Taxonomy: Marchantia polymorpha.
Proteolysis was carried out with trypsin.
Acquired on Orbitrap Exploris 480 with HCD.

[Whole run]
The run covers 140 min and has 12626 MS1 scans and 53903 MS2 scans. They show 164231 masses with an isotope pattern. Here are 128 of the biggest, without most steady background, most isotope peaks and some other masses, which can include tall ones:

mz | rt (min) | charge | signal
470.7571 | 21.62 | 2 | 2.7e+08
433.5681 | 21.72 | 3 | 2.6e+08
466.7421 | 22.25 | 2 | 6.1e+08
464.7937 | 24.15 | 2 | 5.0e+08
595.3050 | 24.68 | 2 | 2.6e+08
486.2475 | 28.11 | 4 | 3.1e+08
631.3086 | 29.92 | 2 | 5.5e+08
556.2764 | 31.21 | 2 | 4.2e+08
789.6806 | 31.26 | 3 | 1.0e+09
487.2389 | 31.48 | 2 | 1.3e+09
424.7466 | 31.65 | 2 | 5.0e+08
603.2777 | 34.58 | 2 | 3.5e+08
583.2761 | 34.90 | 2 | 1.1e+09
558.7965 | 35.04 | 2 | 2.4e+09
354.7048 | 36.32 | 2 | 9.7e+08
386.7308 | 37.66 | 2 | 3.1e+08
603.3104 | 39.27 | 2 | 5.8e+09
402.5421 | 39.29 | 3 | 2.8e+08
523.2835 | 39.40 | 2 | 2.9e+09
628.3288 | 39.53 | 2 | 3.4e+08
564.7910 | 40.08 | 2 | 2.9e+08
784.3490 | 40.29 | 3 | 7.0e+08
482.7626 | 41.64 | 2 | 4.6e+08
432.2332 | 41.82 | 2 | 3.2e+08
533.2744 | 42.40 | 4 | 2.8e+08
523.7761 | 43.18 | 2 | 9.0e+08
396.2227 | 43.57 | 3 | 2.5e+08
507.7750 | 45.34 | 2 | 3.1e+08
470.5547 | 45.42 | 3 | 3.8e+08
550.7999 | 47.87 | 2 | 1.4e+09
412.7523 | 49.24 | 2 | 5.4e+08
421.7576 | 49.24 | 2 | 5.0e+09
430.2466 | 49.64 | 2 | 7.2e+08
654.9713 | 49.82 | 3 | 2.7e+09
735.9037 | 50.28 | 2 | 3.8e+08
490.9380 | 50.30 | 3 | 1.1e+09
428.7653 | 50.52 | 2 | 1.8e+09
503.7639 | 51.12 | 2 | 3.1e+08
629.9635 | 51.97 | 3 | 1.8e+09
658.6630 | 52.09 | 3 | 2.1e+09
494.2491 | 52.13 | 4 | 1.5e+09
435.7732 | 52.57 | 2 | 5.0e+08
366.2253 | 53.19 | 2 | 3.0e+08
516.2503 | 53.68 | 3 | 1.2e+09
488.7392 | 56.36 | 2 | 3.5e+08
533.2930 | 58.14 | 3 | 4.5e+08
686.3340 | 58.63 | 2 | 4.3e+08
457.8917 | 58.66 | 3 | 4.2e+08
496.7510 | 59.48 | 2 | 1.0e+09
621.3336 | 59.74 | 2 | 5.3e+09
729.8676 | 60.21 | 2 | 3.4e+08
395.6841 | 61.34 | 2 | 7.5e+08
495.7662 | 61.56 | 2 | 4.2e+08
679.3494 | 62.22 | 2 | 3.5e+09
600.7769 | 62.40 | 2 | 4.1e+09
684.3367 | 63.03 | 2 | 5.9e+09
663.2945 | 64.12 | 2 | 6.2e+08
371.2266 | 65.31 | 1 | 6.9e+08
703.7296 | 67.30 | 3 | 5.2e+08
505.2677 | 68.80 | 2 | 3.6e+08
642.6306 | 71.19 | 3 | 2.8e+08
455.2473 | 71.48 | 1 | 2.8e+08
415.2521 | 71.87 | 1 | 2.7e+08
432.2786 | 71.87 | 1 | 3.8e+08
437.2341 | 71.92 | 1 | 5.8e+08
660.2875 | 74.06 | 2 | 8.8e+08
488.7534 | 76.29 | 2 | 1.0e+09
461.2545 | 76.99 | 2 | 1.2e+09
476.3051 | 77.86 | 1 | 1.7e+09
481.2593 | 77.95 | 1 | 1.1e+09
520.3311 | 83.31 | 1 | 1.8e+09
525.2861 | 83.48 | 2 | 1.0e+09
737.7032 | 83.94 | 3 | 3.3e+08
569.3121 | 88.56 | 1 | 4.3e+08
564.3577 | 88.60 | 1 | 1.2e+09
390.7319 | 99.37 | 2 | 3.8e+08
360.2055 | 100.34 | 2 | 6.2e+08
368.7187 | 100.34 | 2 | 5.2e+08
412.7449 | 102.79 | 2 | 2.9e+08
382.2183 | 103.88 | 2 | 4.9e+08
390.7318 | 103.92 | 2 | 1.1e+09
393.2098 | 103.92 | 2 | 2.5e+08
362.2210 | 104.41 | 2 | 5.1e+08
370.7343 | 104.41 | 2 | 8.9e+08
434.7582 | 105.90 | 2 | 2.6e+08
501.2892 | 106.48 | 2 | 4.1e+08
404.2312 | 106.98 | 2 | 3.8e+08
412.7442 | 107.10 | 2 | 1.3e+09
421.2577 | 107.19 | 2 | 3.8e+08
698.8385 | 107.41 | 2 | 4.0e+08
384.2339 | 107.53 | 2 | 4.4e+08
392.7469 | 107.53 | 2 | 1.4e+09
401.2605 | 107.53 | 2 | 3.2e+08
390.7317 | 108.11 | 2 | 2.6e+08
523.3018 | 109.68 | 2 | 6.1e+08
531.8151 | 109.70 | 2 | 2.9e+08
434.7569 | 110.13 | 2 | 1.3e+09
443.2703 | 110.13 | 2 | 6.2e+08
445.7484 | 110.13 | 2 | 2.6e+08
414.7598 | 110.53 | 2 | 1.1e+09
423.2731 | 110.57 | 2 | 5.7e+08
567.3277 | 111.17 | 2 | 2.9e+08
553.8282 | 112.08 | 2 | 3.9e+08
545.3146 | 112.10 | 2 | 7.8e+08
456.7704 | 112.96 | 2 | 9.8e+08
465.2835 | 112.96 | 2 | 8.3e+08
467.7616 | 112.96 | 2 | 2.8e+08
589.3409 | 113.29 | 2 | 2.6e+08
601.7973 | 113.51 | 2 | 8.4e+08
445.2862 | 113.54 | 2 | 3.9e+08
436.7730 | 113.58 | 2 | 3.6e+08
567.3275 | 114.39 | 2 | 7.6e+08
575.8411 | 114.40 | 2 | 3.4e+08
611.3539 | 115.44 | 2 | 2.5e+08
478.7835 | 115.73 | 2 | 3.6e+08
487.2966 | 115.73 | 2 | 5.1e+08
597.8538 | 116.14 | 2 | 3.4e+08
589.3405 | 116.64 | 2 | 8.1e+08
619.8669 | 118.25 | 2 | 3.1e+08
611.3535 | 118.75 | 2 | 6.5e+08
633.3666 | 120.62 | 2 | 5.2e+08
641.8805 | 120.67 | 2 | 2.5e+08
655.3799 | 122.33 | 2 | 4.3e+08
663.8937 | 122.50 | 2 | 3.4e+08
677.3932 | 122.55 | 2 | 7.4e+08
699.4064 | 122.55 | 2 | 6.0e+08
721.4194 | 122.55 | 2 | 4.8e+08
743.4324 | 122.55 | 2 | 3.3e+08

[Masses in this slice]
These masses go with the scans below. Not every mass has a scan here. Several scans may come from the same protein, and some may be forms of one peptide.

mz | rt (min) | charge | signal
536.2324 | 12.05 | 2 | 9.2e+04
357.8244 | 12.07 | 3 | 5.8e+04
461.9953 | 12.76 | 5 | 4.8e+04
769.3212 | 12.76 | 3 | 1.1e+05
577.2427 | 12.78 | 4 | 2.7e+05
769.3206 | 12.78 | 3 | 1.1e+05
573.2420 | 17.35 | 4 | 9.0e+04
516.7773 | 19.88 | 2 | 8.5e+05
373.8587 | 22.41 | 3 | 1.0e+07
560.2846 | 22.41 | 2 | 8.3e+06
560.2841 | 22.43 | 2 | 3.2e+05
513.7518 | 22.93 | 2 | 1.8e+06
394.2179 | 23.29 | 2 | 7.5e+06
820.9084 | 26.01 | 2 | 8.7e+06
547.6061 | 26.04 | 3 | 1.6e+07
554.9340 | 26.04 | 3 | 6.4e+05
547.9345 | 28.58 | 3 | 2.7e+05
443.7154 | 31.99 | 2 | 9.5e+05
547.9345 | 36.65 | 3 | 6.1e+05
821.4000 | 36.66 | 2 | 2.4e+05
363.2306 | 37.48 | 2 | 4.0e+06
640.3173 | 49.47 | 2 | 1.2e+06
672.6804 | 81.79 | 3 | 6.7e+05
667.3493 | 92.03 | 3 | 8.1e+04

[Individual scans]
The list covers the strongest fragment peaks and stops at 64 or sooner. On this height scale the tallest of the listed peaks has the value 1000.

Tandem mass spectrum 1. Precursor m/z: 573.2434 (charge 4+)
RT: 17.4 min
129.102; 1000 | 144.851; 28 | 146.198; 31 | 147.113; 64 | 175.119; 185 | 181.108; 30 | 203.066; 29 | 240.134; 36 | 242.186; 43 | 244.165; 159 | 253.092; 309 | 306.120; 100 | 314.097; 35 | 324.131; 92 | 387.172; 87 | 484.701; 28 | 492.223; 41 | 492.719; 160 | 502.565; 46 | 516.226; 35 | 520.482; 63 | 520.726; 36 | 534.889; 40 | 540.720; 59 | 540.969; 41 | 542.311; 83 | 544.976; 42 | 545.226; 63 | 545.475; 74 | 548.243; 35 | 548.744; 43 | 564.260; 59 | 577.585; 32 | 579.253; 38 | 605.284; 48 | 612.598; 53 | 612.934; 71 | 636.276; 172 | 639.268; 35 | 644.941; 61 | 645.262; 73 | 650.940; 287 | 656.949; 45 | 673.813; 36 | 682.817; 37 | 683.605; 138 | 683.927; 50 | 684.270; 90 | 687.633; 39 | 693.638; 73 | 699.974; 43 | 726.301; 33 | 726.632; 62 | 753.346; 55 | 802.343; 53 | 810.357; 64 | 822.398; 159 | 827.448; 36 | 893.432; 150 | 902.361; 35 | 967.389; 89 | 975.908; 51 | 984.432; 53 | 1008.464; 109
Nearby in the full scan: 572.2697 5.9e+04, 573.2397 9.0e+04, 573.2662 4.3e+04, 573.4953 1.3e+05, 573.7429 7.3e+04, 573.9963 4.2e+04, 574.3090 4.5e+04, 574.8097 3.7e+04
Assignment: IKDSEDSAHRS[+79.9663]PGGHGSAMDR
Estimated confidence: probable
Other contenders: IKDSEDS[+79.9663]AHRSPGGHGSAMDR, outside chance
Ion assignments (first sequence): y1+ (175.119); y4+ (492.223); y5+ (579.253); y6+ (636.276); y7++ (387.172); y10+ (984.432); y10++ (492.719); y15+++ (534.889); y18++ (967.389); y18+++ (645.262); y19+++ (683.605); y20+++ (726.301); y20++++ (544.976); b2+ (242.186); y12-H3PO4++ (605.284); y13-H3PO4++ (673.813); y16-H3PO4++ (810.357); y19-H3PO4++ (975.908); y20++++ 13C (545.226); y20++++ 13C2 (545.475); y20+++ 13C (726.632)

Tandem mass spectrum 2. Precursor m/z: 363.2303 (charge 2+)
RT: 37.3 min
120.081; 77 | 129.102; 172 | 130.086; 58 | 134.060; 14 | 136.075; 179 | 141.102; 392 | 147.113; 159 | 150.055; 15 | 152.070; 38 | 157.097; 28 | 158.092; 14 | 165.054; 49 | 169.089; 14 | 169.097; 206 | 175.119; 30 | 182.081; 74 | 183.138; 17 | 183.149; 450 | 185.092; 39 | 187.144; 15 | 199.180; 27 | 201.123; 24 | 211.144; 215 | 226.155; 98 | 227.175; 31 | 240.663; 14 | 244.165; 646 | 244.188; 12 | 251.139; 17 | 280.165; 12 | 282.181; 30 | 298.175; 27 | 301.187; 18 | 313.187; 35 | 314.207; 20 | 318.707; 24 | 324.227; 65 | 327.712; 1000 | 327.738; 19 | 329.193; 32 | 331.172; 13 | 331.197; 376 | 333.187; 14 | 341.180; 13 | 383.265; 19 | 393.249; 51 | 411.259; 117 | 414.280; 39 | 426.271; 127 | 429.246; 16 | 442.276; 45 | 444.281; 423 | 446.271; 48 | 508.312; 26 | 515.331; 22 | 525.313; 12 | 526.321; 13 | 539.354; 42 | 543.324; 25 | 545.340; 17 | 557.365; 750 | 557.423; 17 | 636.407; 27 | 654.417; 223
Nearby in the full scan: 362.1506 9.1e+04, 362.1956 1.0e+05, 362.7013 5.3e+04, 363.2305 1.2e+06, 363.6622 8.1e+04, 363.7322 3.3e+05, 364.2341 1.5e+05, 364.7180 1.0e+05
Assignment: APLLSPK
Estimated confidence: secure
Ion assignments: y1+ (147.113); y2+ (244.165); y3+ (331.197); y4+ (444.281); y5+ (557.365); y6+ (654.417); y6++ (327.712); b2+ (169.097); b3+ (282.181); y1-H2O+ (129.102); y1-NH3+ (130.086); y2-H2O+ (226.155); y3-H2O+ (313.187); y4-H2O+ (426.271); y5-H2O+ (539.354); y6-H2O+ (636.407); y6-H2O++ (318.707); a2+ (141.102); int(SP-CO) (157.097); int(PL-CO) (183.149); int(SP) (185.092); int(LL-CO) (199.180); int(LS) (201.123); int(PL) (211.144); int(LL) (227.175); int(LSP-H2O) (280.165); int(LSP) (298.175); int(LLS) (314.207); int(PLL) (324.227); int(PLLS) (411.259); int(PLLSP) (508.312)

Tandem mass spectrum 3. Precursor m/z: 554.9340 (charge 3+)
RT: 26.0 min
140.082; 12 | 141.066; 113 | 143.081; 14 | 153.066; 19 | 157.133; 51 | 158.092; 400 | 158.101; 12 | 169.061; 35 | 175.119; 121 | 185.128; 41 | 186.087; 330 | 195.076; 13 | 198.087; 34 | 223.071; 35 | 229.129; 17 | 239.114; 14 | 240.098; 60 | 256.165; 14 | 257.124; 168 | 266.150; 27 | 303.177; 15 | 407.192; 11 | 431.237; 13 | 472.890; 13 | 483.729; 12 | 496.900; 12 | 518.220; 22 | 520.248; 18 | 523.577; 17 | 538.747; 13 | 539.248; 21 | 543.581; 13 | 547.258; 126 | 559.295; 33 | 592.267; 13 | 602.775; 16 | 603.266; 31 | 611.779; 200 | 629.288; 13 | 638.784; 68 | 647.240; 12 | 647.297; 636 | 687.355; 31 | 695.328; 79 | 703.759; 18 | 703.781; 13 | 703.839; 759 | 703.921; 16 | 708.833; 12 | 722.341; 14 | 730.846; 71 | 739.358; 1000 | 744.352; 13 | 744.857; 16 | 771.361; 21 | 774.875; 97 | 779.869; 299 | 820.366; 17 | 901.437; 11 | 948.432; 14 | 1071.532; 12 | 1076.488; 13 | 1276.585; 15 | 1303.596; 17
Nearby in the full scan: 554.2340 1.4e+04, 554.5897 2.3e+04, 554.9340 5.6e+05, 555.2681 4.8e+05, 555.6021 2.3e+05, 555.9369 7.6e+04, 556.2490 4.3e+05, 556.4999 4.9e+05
Assignment: NAALAEQQQQQQQR + a sodium ion in place of a proton (+21.982 Da) (site open)
Estimated confidence: probable
Ion assignments: y1+ (175.119); y2+ (303.177); y3+ (431.237); y4+ (559.295); y5+ (687.355); y8+ (1071.532); y9++ (611.779); y10++ (647.297); y11++ (703.839); y12++ (739.358); y13++ (774.875); b2+ (186.087); b3+ (257.124); b6+ (592.267); y9-H2O++ (602.775); y9-NH3++ (603.266); y10-NH3++ (638.784); y11-NH3++ (695.328); y12-NH3++ (730.846); b2-NH3+ (169.061); b3-H2O+ (239.114); b3-NH3+ (240.098); a2+ (158.092); a3+ (229.129); int(AA) (143.081); int(AL-CO) (157.133); int(AL) (185.128); int(AAL) (256.165); int(ALAE[+21.9819]) (407.192)

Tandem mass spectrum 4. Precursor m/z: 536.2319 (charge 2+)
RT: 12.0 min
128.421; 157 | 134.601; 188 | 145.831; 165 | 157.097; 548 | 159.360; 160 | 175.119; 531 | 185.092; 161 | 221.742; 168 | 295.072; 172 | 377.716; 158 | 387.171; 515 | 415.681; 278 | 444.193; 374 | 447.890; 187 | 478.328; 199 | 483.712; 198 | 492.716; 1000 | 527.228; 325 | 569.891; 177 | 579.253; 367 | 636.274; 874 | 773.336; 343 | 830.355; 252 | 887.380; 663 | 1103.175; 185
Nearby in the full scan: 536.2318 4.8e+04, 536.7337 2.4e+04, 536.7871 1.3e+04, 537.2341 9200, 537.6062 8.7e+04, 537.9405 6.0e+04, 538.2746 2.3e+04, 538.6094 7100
Relative to scan 1, this peptide measures about 1218.50 Da lighter. Recurring here: that scan's y1+, y5+, y6+, y7++ and y10++.
Assignment: SPGGHGSAMDR
Estimated confidence: probable
Ion assignments: y1+ (175.119); y5+ (579.253); y6+ (636.274); y7+ (773.336); y7++ (387.171); y8+ (830.355); y8++ (415.681); y9+ (887.380); y9++ (444.193); y10++ (492.716); b2+ (185.092); y10-H2O++ (483.712); a2+ (157.097); prec-H2O++ (527.228)

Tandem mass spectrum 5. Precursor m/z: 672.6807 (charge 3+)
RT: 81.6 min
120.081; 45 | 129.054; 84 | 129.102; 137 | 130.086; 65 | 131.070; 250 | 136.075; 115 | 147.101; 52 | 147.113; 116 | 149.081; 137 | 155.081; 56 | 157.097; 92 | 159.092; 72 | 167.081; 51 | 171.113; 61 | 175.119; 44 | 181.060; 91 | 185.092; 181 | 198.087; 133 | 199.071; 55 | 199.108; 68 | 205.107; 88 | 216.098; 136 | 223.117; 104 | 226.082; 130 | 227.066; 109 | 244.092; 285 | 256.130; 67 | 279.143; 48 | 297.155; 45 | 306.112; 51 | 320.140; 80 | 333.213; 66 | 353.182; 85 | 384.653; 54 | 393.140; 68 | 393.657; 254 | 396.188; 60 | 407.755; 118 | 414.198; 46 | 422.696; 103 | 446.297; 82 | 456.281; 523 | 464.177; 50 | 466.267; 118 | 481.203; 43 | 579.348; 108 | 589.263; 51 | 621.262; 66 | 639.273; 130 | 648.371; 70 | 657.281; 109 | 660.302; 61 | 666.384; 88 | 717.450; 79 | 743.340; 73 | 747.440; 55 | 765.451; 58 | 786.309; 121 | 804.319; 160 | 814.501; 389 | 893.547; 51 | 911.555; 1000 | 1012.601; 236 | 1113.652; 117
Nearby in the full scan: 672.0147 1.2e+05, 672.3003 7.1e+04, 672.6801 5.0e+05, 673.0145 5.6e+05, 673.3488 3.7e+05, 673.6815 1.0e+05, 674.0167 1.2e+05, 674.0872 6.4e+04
Assignment: QDPSAGTM[+15.9949]VTTPPSALLSVK
Estimated confidence: secure
Ion assignments: y1+ (147.113); y3+ (333.213); y4+ (446.297); y7+ (717.450); y8+ (814.501); y8++ (407.755); y9+ (911.555); y9++ (456.281); y10+ (1012.601); y11+ (1113.652); b2+ (244.092); b7+ (657.281); b8+ (804.319); y1-H2O+ (129.102); y1-NH3+ (130.086); y9-H2O+ (893.547); b2-H2O+ (226.082); b2-NH3+ (227.066); b5-H2O+ (481.203); b7-H2O+ (639.273); b8-H2O+ (786.309); a2+ (216.098); int(PS-CO) (157.097); int(PS-H2O) (167.081); int(TP-CO) (171.113); int(PS) (185.092); int(TP) (199.108); int(PSA) (256.130); int(GTM[+15.9949]) (306.112); int(PPSA) (353.182); int(PSAGT) (414.198); int(PPSAL) (466.267); int(PPSALL) (579.348)

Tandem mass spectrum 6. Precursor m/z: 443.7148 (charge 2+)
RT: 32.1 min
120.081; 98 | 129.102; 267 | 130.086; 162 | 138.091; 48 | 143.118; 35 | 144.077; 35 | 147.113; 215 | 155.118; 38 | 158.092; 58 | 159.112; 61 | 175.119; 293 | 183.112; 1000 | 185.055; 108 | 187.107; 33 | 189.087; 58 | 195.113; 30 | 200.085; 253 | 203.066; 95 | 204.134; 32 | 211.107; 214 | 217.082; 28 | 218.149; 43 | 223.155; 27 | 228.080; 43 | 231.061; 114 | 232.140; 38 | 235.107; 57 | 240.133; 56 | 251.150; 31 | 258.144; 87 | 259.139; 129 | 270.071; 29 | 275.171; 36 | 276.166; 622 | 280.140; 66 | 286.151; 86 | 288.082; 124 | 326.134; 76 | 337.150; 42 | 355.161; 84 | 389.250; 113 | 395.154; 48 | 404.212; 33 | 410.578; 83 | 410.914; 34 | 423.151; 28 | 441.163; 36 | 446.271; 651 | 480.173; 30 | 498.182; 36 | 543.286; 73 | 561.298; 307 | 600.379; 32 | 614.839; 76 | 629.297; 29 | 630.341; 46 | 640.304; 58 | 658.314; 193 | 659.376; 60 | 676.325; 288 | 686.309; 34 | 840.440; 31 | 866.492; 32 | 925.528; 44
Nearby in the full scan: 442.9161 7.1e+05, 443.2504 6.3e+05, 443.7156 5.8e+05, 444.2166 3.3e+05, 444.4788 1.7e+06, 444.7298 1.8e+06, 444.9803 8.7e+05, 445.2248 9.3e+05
Assignment: EVD[-18.0106]DGITR
Estimated confidence: uncertain
Other contenders: E[-18.0106]VDDGITR, outside chance
Ion assignments (first sequence): y1+ (175.119); y2+ (276.166); y3+ (389.250); y4+ (446.271); y5+ (561.298); y6+ (658.314); b3+ (326.134); b4+ (441.163); b5+ (498.182); y1-NH3+ (158.092); y2-NH3+ (259.139); y5-H2O+ (543.286); y6-H2O+ (640.304); b2-H2O+ (211.107); b4-H2O+ (423.151); b5-H2O+ (480.173); int(D[-18.0106]DG) (270.071)

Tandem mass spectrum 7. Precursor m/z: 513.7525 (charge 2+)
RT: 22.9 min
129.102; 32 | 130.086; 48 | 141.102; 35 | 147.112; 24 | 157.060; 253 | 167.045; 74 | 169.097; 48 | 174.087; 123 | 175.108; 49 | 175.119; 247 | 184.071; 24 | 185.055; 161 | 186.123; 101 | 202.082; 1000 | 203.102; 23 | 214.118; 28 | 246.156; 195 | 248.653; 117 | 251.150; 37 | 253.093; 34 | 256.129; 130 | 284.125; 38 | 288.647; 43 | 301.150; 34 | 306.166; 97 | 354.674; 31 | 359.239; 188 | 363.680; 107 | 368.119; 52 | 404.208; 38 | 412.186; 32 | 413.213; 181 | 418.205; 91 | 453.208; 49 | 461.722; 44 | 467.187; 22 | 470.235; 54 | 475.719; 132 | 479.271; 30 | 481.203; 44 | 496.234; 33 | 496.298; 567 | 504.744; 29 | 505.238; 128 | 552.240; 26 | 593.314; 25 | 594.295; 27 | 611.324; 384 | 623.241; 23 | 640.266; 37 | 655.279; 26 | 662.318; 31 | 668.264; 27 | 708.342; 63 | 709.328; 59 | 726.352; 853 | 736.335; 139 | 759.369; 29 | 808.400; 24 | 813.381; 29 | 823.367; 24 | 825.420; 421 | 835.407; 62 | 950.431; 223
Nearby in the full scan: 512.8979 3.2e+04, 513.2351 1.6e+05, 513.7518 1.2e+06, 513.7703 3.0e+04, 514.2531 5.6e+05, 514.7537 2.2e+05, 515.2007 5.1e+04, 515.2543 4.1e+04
Assignment: SNVDDHLAR
Estimated confidence: secure
Ion assignments: y1+ (175.119); y2+ (246.156); y3+ (359.239); y4+ (496.298); y4++ (248.653); y5+ (611.324); y5++ (306.166); y6+ (726.352); y6++ (363.680); y7+ (825.420); y7++ (413.213); y8++ (470.235); b2+ (202.082); b3+ (301.150); b6+ (668.264); y4-NH3+ (479.271); y5-H2O+ (593.314); y5-NH3+ (594.295); y6-H2O+ (708.342); y6-NH3+ (709.328); y6-H2O++ (354.674); y7-NH3+ (808.400); y7-H2O++ (404.208); y8-NH3++ (461.722); b2-H2O+ (184.071); b2-NH3+ (185.055); b3-NH3+ (284.125); a2+ (174.087); a6+ (640.266); prec-H2O++ (504.744); prec-NH3++ (505.238); int(NV-CO) (186.123); int(NV) (214.118); int(HL) (251.150); int(DH) (253.093); int(DDH) (368.119); int(VDDH) (467.187); int(DDHL) (481.203)

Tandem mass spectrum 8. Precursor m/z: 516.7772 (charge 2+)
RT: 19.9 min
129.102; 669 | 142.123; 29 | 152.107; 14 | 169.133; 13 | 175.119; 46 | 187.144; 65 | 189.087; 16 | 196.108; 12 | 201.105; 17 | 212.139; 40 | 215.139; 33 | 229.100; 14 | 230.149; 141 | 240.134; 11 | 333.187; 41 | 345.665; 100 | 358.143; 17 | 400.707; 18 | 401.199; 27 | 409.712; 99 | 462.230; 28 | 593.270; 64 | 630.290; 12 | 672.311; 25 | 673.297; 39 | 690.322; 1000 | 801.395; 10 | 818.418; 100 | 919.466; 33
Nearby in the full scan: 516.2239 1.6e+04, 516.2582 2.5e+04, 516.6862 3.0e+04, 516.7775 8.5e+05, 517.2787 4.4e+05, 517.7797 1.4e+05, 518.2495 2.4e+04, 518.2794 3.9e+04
Assignment: LTKPMESAR
Estimated confidence: secure
Ion assignments: y1+ (175.119); y3+ (333.187); y4+ (462.230); y5+ (593.270); y6+ (690.322); y6++ (345.665); y7+ (818.418); y7++ (409.712); y8+ (919.466); b2+ (215.139); y6-H2O+ (672.311); y6-NH3+ (673.297); y7-NH3+ (801.395); y7-H2O++ (400.707); y7-NH3++ (401.199); a2+ (187.144); int(PM-CO) (201.105); int(TK-H2O) (212.139); int(PM) (229.100); int(TK) (230.149); int(PME) (358.143)

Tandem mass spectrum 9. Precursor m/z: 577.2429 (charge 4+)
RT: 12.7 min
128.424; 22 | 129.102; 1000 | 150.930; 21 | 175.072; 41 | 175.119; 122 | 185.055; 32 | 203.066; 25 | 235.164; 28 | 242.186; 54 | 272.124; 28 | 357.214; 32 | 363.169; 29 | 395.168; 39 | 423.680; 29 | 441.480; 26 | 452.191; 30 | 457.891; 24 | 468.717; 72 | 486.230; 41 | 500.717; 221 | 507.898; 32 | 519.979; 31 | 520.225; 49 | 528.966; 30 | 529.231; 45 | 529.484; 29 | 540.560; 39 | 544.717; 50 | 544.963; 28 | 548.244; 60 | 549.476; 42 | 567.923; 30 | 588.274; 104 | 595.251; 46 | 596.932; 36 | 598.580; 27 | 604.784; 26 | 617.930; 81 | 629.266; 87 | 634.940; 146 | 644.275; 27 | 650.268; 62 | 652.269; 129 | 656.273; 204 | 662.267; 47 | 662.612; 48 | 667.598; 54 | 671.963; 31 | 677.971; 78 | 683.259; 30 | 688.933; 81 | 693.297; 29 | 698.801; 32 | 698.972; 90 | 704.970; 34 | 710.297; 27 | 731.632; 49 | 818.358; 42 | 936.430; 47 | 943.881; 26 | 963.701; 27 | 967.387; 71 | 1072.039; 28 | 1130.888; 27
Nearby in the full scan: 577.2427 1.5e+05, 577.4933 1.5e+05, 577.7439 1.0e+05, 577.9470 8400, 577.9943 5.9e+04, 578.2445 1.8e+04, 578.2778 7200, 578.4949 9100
Relative to scan 1, the neutral mass is about 16.00 Da heavier. The peaks in common include scan 1's b2+ and y1+. Shifted by that mass, divided by the ion's charge: scan 1's y5+ to 595.251, y6+ to 652.269, y7++ to 395.168, y10++ to 500.717, y19+++ to 688.933.
Assignment: IKDSEDSAHRS[+79.9663]PGGHGSAM[+15.9949]DR
Estimated confidence: probable
Ion assignments: y1+ (175.119); y5+ (595.251); y6+ (652.269); y7++ (395.168); y8++ (423.680); y9++ (452.191); y10++ (500.717); y12++ (662.267); y19+++ (688.933); y20+++ (731.632); b2+ (242.186); b3+ (357.214); y6-CH4SO+ (588.274); y7-CH4SO++ (363.169); y10-CH4SO+ (936.430); y10-CH4SO++ (468.717); y16-H3PO4++ (818.358); b11-H3PO4++ (604.784); b12-H2O++ (693.297)

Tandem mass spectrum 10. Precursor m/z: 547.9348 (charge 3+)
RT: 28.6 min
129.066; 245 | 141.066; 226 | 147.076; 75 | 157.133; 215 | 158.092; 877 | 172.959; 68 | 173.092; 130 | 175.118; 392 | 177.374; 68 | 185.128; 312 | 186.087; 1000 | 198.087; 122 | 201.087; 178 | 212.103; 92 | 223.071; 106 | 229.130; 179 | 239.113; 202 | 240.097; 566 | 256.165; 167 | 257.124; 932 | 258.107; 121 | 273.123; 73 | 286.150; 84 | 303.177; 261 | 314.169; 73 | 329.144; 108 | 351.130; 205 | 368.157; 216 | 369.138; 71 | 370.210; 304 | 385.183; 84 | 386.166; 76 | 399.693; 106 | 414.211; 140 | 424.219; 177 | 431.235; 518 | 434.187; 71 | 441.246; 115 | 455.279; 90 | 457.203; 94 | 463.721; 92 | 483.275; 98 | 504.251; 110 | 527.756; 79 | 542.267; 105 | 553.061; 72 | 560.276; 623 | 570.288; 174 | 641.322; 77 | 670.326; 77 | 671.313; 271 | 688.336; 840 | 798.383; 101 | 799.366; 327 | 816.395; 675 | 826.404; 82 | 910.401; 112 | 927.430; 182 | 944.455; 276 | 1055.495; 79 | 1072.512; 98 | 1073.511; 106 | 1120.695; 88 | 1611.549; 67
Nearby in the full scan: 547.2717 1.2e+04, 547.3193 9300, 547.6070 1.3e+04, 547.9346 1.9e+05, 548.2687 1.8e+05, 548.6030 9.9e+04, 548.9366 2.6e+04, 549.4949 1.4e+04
Against scan 3, this peptide measures about 21.00 Da lighter. The peaks in common include scan 3's b2+, b3+, y1+, y2+ and y3+.
Assignment: NAALAEQQQQQ[+0.9840]QQR
Estimated confidence: probable
Ion assignments: y1+ (175.118); y2+ (303.177); y3+ (431.235); y4+ (560.276); y5+ (688.336); y6+ (816.395); y7+ (944.455); y8+ (1072.512); b2+ (186.087); b3+ (257.124); b4+ (370.210); b5+ (441.246); b6+ (570.288); b8+ (826.404); y2-NH3+ (286.150); y3-NH3+ (414.211); y4-H2O+ (542.267); y5-NH3+ (671.313); y6-NH3+ (799.366); y7-NH3+ (927.430); y8-NH3+ (1055.495); b3-H2O+ (239.113); b3-NH3+ (240.097); b5-NH3+ (424.219); a2+ (158.092); a3+ (229.130); int(AL-CO) (157.133); int(AE-CO) (173.092); int(AL) (185.128); int(AE) (201.087); int(AAL) (256.165); int(EQ) (258.107); int(LAE) (314.169); int(AEQ) (329.144); int(EQQ-H2O) (368.157); int(QQQ) (385.183); int(EQQ) (386.166); int(AEQQ) (457.203); y8+ 13C (1073.511)

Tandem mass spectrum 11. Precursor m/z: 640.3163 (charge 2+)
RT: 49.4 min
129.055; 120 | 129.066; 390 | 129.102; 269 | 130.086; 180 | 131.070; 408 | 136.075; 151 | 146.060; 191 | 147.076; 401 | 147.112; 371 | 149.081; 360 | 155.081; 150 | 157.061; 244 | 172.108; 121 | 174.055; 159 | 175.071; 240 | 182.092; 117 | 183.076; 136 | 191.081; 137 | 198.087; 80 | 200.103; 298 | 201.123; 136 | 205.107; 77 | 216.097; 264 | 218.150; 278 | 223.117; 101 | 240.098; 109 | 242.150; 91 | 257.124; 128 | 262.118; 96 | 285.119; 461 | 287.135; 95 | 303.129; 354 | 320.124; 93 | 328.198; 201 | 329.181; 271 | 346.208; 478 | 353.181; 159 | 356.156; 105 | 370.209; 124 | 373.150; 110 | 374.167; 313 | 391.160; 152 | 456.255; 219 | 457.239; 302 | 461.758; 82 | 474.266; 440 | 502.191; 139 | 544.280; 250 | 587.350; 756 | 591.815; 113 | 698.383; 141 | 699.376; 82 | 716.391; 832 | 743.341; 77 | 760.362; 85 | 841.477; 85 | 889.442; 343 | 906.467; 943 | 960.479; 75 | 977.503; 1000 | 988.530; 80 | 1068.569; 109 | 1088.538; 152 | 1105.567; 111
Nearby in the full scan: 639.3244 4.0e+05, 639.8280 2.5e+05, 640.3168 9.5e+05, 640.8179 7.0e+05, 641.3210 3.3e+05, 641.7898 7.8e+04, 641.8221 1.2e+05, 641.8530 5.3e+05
Assignment: SSQAW[+3.9949]ELQQAK
Estimated confidence: probable
Ion assignments: y1+ (147.112); y2+ (218.150); y3+ (346.208); y4+ (474.266); y5+ (587.350); y6+ (716.391); y7+ (906.467); y8+ (977.503); y9+ (1105.567); b2+ (175.071); b3+ (303.129); b4+ (374.167); y1-H2O+ (129.102); y1-NH3+ (130.086); y2-NH3+ (201.123); y3-H2O+ (328.198); y3-NH3+ (329.181); y4-H2O+ (456.255); y4-NH3+ (457.239); y6-H2O+ (698.383); y7-NH3+ (889.442); y8-NH3+ (960.479); y9-NH3+ (1088.538); y9-H2O++ (544.280); b2-H2O+ (157.061); b3-H2O+ (285.119); b4-H2O+ (356.156); a2+ (147.076); int(QA-CO) (172.108); int(SQ-H2O) (198.087); int(QA) (200.103); int(SQ) (216.097); int(LQ) (242.150); int(QQ) (257.124); int(AW[+3.9949]) (262.118); int(SQA) (287.135); int(W[+3.9949]E) (320.124); int(LQQ) (370.209); int(AW[+3.9949]E-H2O) (373.150); int(AW[+3.9949]E) (391.160)

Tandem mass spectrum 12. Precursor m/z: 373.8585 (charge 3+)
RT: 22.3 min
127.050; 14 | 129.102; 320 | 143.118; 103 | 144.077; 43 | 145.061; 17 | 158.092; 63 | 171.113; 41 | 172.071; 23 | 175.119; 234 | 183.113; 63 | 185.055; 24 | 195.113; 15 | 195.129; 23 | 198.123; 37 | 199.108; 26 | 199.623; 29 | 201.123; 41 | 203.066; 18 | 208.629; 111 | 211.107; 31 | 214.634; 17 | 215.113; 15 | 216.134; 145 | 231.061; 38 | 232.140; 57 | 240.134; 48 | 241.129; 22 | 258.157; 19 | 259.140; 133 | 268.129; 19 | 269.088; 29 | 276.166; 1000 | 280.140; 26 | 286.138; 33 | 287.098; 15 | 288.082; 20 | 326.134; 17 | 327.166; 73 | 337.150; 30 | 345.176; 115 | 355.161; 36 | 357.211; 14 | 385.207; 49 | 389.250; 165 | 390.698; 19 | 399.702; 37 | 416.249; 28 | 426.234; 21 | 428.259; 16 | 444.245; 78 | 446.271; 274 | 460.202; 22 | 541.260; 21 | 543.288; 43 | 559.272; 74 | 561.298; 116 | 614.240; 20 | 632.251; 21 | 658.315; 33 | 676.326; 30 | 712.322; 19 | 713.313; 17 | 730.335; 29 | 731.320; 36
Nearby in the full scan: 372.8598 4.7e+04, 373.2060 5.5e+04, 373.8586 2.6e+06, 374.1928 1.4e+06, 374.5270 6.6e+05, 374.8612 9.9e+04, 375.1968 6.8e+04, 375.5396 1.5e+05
Assignment: SKEVDDGITR
Estimated confidence: secure
Ion assignments: y1+ (175.119); y2+ (276.166); y3+ (389.250); y3++ (195.129); y4+ (446.271); y5+ (561.298); y6+ (676.326); b2+ (216.134); b3+ (345.176); b4+ (444.245); b5+ (559.272); b5++ (280.140); b7+ (731.320); y1-NH3+ (158.092); y2-H2O+ (258.157); y2-NH3+ (259.140); y4-H2O+ (428.259); y4-H2O++ (214.634); y5-H2O+ (543.288); y6-H2O+ (658.315); b2-H2O+ (198.123); b2-NH3+ (199.108); b3-H2O+ (327.166); b4-H2O+ (426.234); b5-H2O+ (541.260); b7-H2O+ (713.313); a4+ (416.249); int(GI-CO) (143.118); int(GI) (171.113); int(DD-CO) (203.066); int(DD) (231.061); int(DGI) (286.138); int(DDG) (288.082); int(KEV) (357.211)

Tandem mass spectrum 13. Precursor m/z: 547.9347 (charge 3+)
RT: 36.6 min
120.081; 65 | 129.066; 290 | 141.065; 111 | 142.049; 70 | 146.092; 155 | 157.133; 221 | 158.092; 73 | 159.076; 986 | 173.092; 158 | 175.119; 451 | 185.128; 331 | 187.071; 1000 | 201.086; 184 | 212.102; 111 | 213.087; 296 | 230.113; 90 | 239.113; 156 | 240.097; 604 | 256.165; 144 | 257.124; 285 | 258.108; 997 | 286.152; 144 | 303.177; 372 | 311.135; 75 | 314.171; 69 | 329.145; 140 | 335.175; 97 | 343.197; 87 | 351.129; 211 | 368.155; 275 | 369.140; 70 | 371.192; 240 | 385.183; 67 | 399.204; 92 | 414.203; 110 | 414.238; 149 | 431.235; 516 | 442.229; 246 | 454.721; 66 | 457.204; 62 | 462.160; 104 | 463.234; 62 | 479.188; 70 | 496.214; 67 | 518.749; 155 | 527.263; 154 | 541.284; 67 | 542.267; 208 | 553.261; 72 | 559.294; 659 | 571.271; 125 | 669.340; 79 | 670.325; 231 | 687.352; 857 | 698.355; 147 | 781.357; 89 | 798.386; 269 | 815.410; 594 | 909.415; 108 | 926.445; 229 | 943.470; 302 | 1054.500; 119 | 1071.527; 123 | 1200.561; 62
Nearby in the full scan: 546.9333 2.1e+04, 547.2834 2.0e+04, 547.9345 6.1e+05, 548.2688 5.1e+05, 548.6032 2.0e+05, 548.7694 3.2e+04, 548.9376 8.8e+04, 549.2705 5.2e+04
The same precursor as scan 10, but 8 min later. A modification may sit on another residue here, which would move the fragments between the two sites. The peaks in common include that scan's y1+, y2+ and y3+.
Assignment: N[+0.9840]AALAEQQQQQQQR
Estimated confidence: secure
Ion assignments: y1+ (175.119); y2+ (303.177); y3+ (431.235); y4+ (559.294); y5+ (687.352); y6+ (815.410); y7+ (943.470); y8+ (1071.527); y9+ (1200.561); b2+ (187.071); b3+ (258.108); b4+ (371.192); b5+ (442.229); b6+ (571.271); y1-NH3+ (158.092); y2-NH3+ (286.152); y4-H2O+ (541.284); y5-NH3+ (670.325); y6-NH3+ (798.386); y7-NH3+ (926.445); y8-NH3+ (1054.500); b3-H2O+ (240.097); b6-H2O+ (553.261); a2+ (159.076); a3+ (230.113); a4+ (343.197); int(AL-CO) (157.133); int(AE-CO) (173.092); int(AL) (185.128); int(AE) (201.086); int(AAL) (256.165); int(QQ) (257.124); int(AEQ-H2O) (311.135); int(LAE) (314.171); int(AEQ) (329.145); int(QQQ) (385.183); int(AEQQ) (457.204)

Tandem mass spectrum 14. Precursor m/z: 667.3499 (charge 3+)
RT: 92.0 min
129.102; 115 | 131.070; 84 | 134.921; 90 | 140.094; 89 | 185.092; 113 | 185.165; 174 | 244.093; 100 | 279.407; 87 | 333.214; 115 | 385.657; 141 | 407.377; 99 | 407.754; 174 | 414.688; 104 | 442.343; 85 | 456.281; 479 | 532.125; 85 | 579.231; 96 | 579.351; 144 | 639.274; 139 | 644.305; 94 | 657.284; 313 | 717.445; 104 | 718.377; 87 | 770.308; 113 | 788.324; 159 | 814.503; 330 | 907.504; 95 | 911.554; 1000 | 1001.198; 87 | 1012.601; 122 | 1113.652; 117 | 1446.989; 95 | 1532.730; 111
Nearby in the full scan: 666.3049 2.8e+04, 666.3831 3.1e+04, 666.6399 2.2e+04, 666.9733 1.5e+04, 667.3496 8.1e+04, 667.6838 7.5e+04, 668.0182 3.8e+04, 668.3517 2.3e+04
Compared with scan 5, the neutral mass is about 15.99 Da lighter. Recurring here: that scan's y3+, y7+, y8+, y8++, y9+, y9++, y10+ and y11+. Shifted by that mass: scan 5's b8+ to 788.324.
Assignment: QDPSAGTMVTTPPSALLSVK
Estimated confidence: probable
Ion assignments: y3+ (333.214); y7+ (717.445); y8+ (814.503); y8++ (407.754); y9+ (911.554); y9++ (456.281); y10+ (1012.601); y11+ (1113.652); b2+ (244.093); b7+ (657.284); b8+ (788.324); y1-H2O+ (129.102); b7-H2O+ (639.274); b8-H2O+ (770.308); int(PS) (185.092); int(PPSALL) (579.351)

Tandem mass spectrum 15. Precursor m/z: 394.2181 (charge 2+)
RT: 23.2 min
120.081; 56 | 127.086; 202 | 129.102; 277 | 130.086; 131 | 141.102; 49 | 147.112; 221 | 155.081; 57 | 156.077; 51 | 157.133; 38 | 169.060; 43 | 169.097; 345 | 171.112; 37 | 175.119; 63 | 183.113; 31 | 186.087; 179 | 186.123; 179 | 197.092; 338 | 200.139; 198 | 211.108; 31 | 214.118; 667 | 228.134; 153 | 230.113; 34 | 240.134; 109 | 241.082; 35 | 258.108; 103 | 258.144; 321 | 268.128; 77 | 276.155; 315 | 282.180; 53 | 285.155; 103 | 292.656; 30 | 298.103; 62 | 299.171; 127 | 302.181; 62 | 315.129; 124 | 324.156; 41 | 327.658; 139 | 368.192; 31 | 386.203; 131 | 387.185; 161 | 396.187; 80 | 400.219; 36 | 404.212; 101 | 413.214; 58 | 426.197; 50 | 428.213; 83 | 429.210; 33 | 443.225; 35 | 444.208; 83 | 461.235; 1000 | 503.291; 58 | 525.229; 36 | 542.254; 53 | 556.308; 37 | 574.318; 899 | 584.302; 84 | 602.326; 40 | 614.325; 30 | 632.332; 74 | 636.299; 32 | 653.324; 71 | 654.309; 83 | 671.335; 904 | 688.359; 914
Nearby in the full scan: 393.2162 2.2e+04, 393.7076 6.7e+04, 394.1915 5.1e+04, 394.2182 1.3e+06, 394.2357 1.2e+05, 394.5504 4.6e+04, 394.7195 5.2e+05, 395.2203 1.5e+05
Assignment: VNLGQEK
Estimated confidence: secure
Ion assignments: y1+ (147.112); y2+ (276.155); y3+ (404.212); y4+ (461.235); y5+ (574.318); y6+ (688.359); b2+ (214.118); y1-H2O+ (129.102); y1-NH3+ (130.086); y2-H2O+ (258.144); y3-H2O+ (386.203); y3-NH3+ (387.185); y4-H2O+ (443.225); y4-NH3+ (444.208); y5-H2O+ (556.308); y6-NH3+ (671.335); b2-NH3+ (197.092); a2+ (186.123); int(LG) (171.112); int(GQ) (186.087); int(NL-CO) (200.139); int(NL) (228.134); int(QE-CO) (230.113); int(QE) (258.108); int(NLG) (285.155); int(LGQ) (299.171); int(GQE) (315.129); int(NLGQ) (413.214); int(LGQE) (428.213)

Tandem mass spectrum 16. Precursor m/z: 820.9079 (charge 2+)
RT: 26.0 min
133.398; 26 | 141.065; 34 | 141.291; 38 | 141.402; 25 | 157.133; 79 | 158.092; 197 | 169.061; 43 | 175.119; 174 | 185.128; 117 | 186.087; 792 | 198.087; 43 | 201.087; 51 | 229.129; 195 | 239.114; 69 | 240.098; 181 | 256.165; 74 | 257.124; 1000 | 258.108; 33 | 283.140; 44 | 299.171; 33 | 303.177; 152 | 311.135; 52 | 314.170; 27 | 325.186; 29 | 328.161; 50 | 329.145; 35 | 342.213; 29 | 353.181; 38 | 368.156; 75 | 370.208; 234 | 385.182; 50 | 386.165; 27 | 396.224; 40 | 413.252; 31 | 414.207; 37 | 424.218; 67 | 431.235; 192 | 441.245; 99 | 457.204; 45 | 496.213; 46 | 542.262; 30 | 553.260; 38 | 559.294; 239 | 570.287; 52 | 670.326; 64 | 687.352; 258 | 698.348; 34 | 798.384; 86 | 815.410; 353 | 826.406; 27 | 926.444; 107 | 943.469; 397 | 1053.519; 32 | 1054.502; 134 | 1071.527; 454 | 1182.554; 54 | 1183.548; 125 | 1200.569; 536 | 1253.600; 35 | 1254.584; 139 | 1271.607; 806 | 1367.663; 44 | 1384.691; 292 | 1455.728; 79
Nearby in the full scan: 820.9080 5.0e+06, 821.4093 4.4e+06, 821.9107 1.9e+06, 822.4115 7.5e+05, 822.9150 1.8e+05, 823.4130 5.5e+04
Against scan 13, this peptide measures about 0.98 Da lighter. Shared peaks include scan 13's y2+, y3+, y4+, y5+, y6+, y7+, y8+ and y9+. Shifted by that mass: scan 13's b2+ to 186.087, b3+ to 257.124, b4+ to 370.208, b5+ to 441.245, b6+ to 570.287.
Assignment: NAALAEQQQQQQQR
Estimated confidence: secure
Ion assignments: y1+ (175.119); y2+ (303.177); y3+ (431.235); y4+ (559.294); y5+ (687.352); y6+ (815.410); y7+ (943.469); y8+ (1071.527); y9+ (1200.569); y10+ (1271.607); y11+ (1384.691); y12+ (1455.728); b2+ (186.087); b3+ (257.124); b4+ (370.208); b5+ (441.245); b6+ (570.287); b7+ (698.348); b8+ (826.406); y3-NH3+ (414.207); y4-NH3+ (542.262); y5-NH3+ (670.326); y6-NH3+ (798.384); y7-NH3+ (926.444); y8-NH3+ (1054.502); y9-H2O+ (1182.554); y9-NH3+ (1183.548); y10-H2O+ (1253.600); y10-NH3+ (1254.584); y11-NH3+ (1367.663); b2-NH3+ (169.061); b3-H2O+ (239.114); b3-NH3+ (240.098); b4-NH3+ (353.181); b5-NH3+ (424.218); b6-NH3+ (553.260); a2+ (158.092); a3+ (229.129); a4+ (342.213); a5+ (413.252); int(AL-CO) (157.133); int(AL) (185.128); int(AE) (201.087); int(AAL) (256.165); int(EQ) (258.108); int(AEQ-H2O) (311.135); int(LAE) (314.170); int(AEQ) (329.145); int(EQQ-H2O) (368.156); int(QQQ) (385.182); int(EQQ) (386.165); int(AEQQ) (457.204)

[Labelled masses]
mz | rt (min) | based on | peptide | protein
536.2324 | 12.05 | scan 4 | SPGGHGSAMDR | Kinesin motor domain-containing protein (A0A176WHD9)
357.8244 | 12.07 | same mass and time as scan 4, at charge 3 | SPGGHGSAMDR | Kinesin motor domain-containing protein (A0A176WHD9)
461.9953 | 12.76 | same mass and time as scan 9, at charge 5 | IKDSEDSAHRS[+79.9663]PGGHGSAM[+15.9949]DR | Kinesin motor domain-containing protein (A0A176WHD9)
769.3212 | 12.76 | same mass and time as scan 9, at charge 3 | IKDSEDSAHRS[+79.9663]PGGHGSAM[+15.9949]DR | Kinesin motor domain-containing protein (A0A176WHD9)
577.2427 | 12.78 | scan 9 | IKDSEDSAHRS[+79.9663]PGGHGSAM[+15.9949]DR | Kinesin motor domain-containing protein (A0A176WHD9)
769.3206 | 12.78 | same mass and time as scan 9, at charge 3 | IKDSEDSAHRS[+79.9663]PGGHGSAM[+15.9949]DR | Kinesin motor domain-containing protein (A0A176WHD9)
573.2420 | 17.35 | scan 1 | IKDSEDSAHRS[+79.9663]PGGHGSAMDR (site uncertain) | Kinesin motor domain-containing protein (A0A176WHD9)
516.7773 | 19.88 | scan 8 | LTKPMESAR | Kinesin motor domain-containing protein (A0A176WHD9)
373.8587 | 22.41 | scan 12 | SKEVDDGITR | Kinesin motor domain-containing protein (A0A176WHD9)
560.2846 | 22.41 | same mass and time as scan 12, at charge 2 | SKEVDDGITR | Kinesin motor domain-containing protein (A0A176WHD9)
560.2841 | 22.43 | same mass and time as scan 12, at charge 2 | SKEVDDGITR | Kinesin motor domain-containing protein (A0A176WHD9)
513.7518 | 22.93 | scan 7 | SNVDDHLAR | Kinesin motor domain-containing protein (A0A176WHD9)
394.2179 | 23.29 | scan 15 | VNLGQEK | Kinesin motor domain-containing protein (A0A176WHD9)
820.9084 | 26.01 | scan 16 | NAALAEQQQQQQQR | Kinesin motor domain-containing protein (A0A176WHD9)
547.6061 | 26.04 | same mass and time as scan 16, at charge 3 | NAALAEQQQQQQQR | Kinesin motor domain-containing protein (A0A176WHD9)
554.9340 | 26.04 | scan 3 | NAALAEQQQQQQQR, carrying a sodium ion in place of a proton (+21.982 Da) at an undetermined site | Kinesin motor domain-containing protein (A0A176WHD9)
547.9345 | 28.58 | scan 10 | NAALAEQQQQQ[+0.9840]QQR | Kinesin motor domain-containing protein (A0A176WHD9)
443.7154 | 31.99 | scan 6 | EVD[-18.0106]DGITR (site uncertain) | Kinesin motor domain-containing protein (A0A176WHD9)
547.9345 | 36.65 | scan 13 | N[+0.9840]AALAEQQQQQQQR | Kinesin motor domain-containing protein (A0A176WHD9)
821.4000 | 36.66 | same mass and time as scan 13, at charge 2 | N[+0.9840]AALAEQQQQQQQR | Kinesin motor domain-containing protein (A0A176WHD9)
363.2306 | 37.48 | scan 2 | APLLSPK | Kinesin motor domain-containing protein (A0A176WHD9)
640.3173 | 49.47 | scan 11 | SSQAW[+3.9949]ELQQAK | Kinesin motor domain-containing protein (A0A176WHD9)
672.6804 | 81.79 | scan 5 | QDPSAGTM[+15.9949]VTTPPSALLSVK | Kinesin motor domain-containing protein (A0A176WHD9)
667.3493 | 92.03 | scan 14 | QDPSAGTMVTTPPSALLSVK | Kinesin motor domain-containing protein (A0A176WHD9)

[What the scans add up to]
- Scans 1, 2, 3, 4, 5, 6, 7, 8, 9, 10, 11, 12, 13, 14, 15 and 16: 11 peptides of Kinesin motor domain-containing protein (AXG93_3242s1210, A0A176WHD9). These scans cover residues 534-554, 592-635, 643-662, 792-798, 805-813 and 816-822 of its 1271 residues.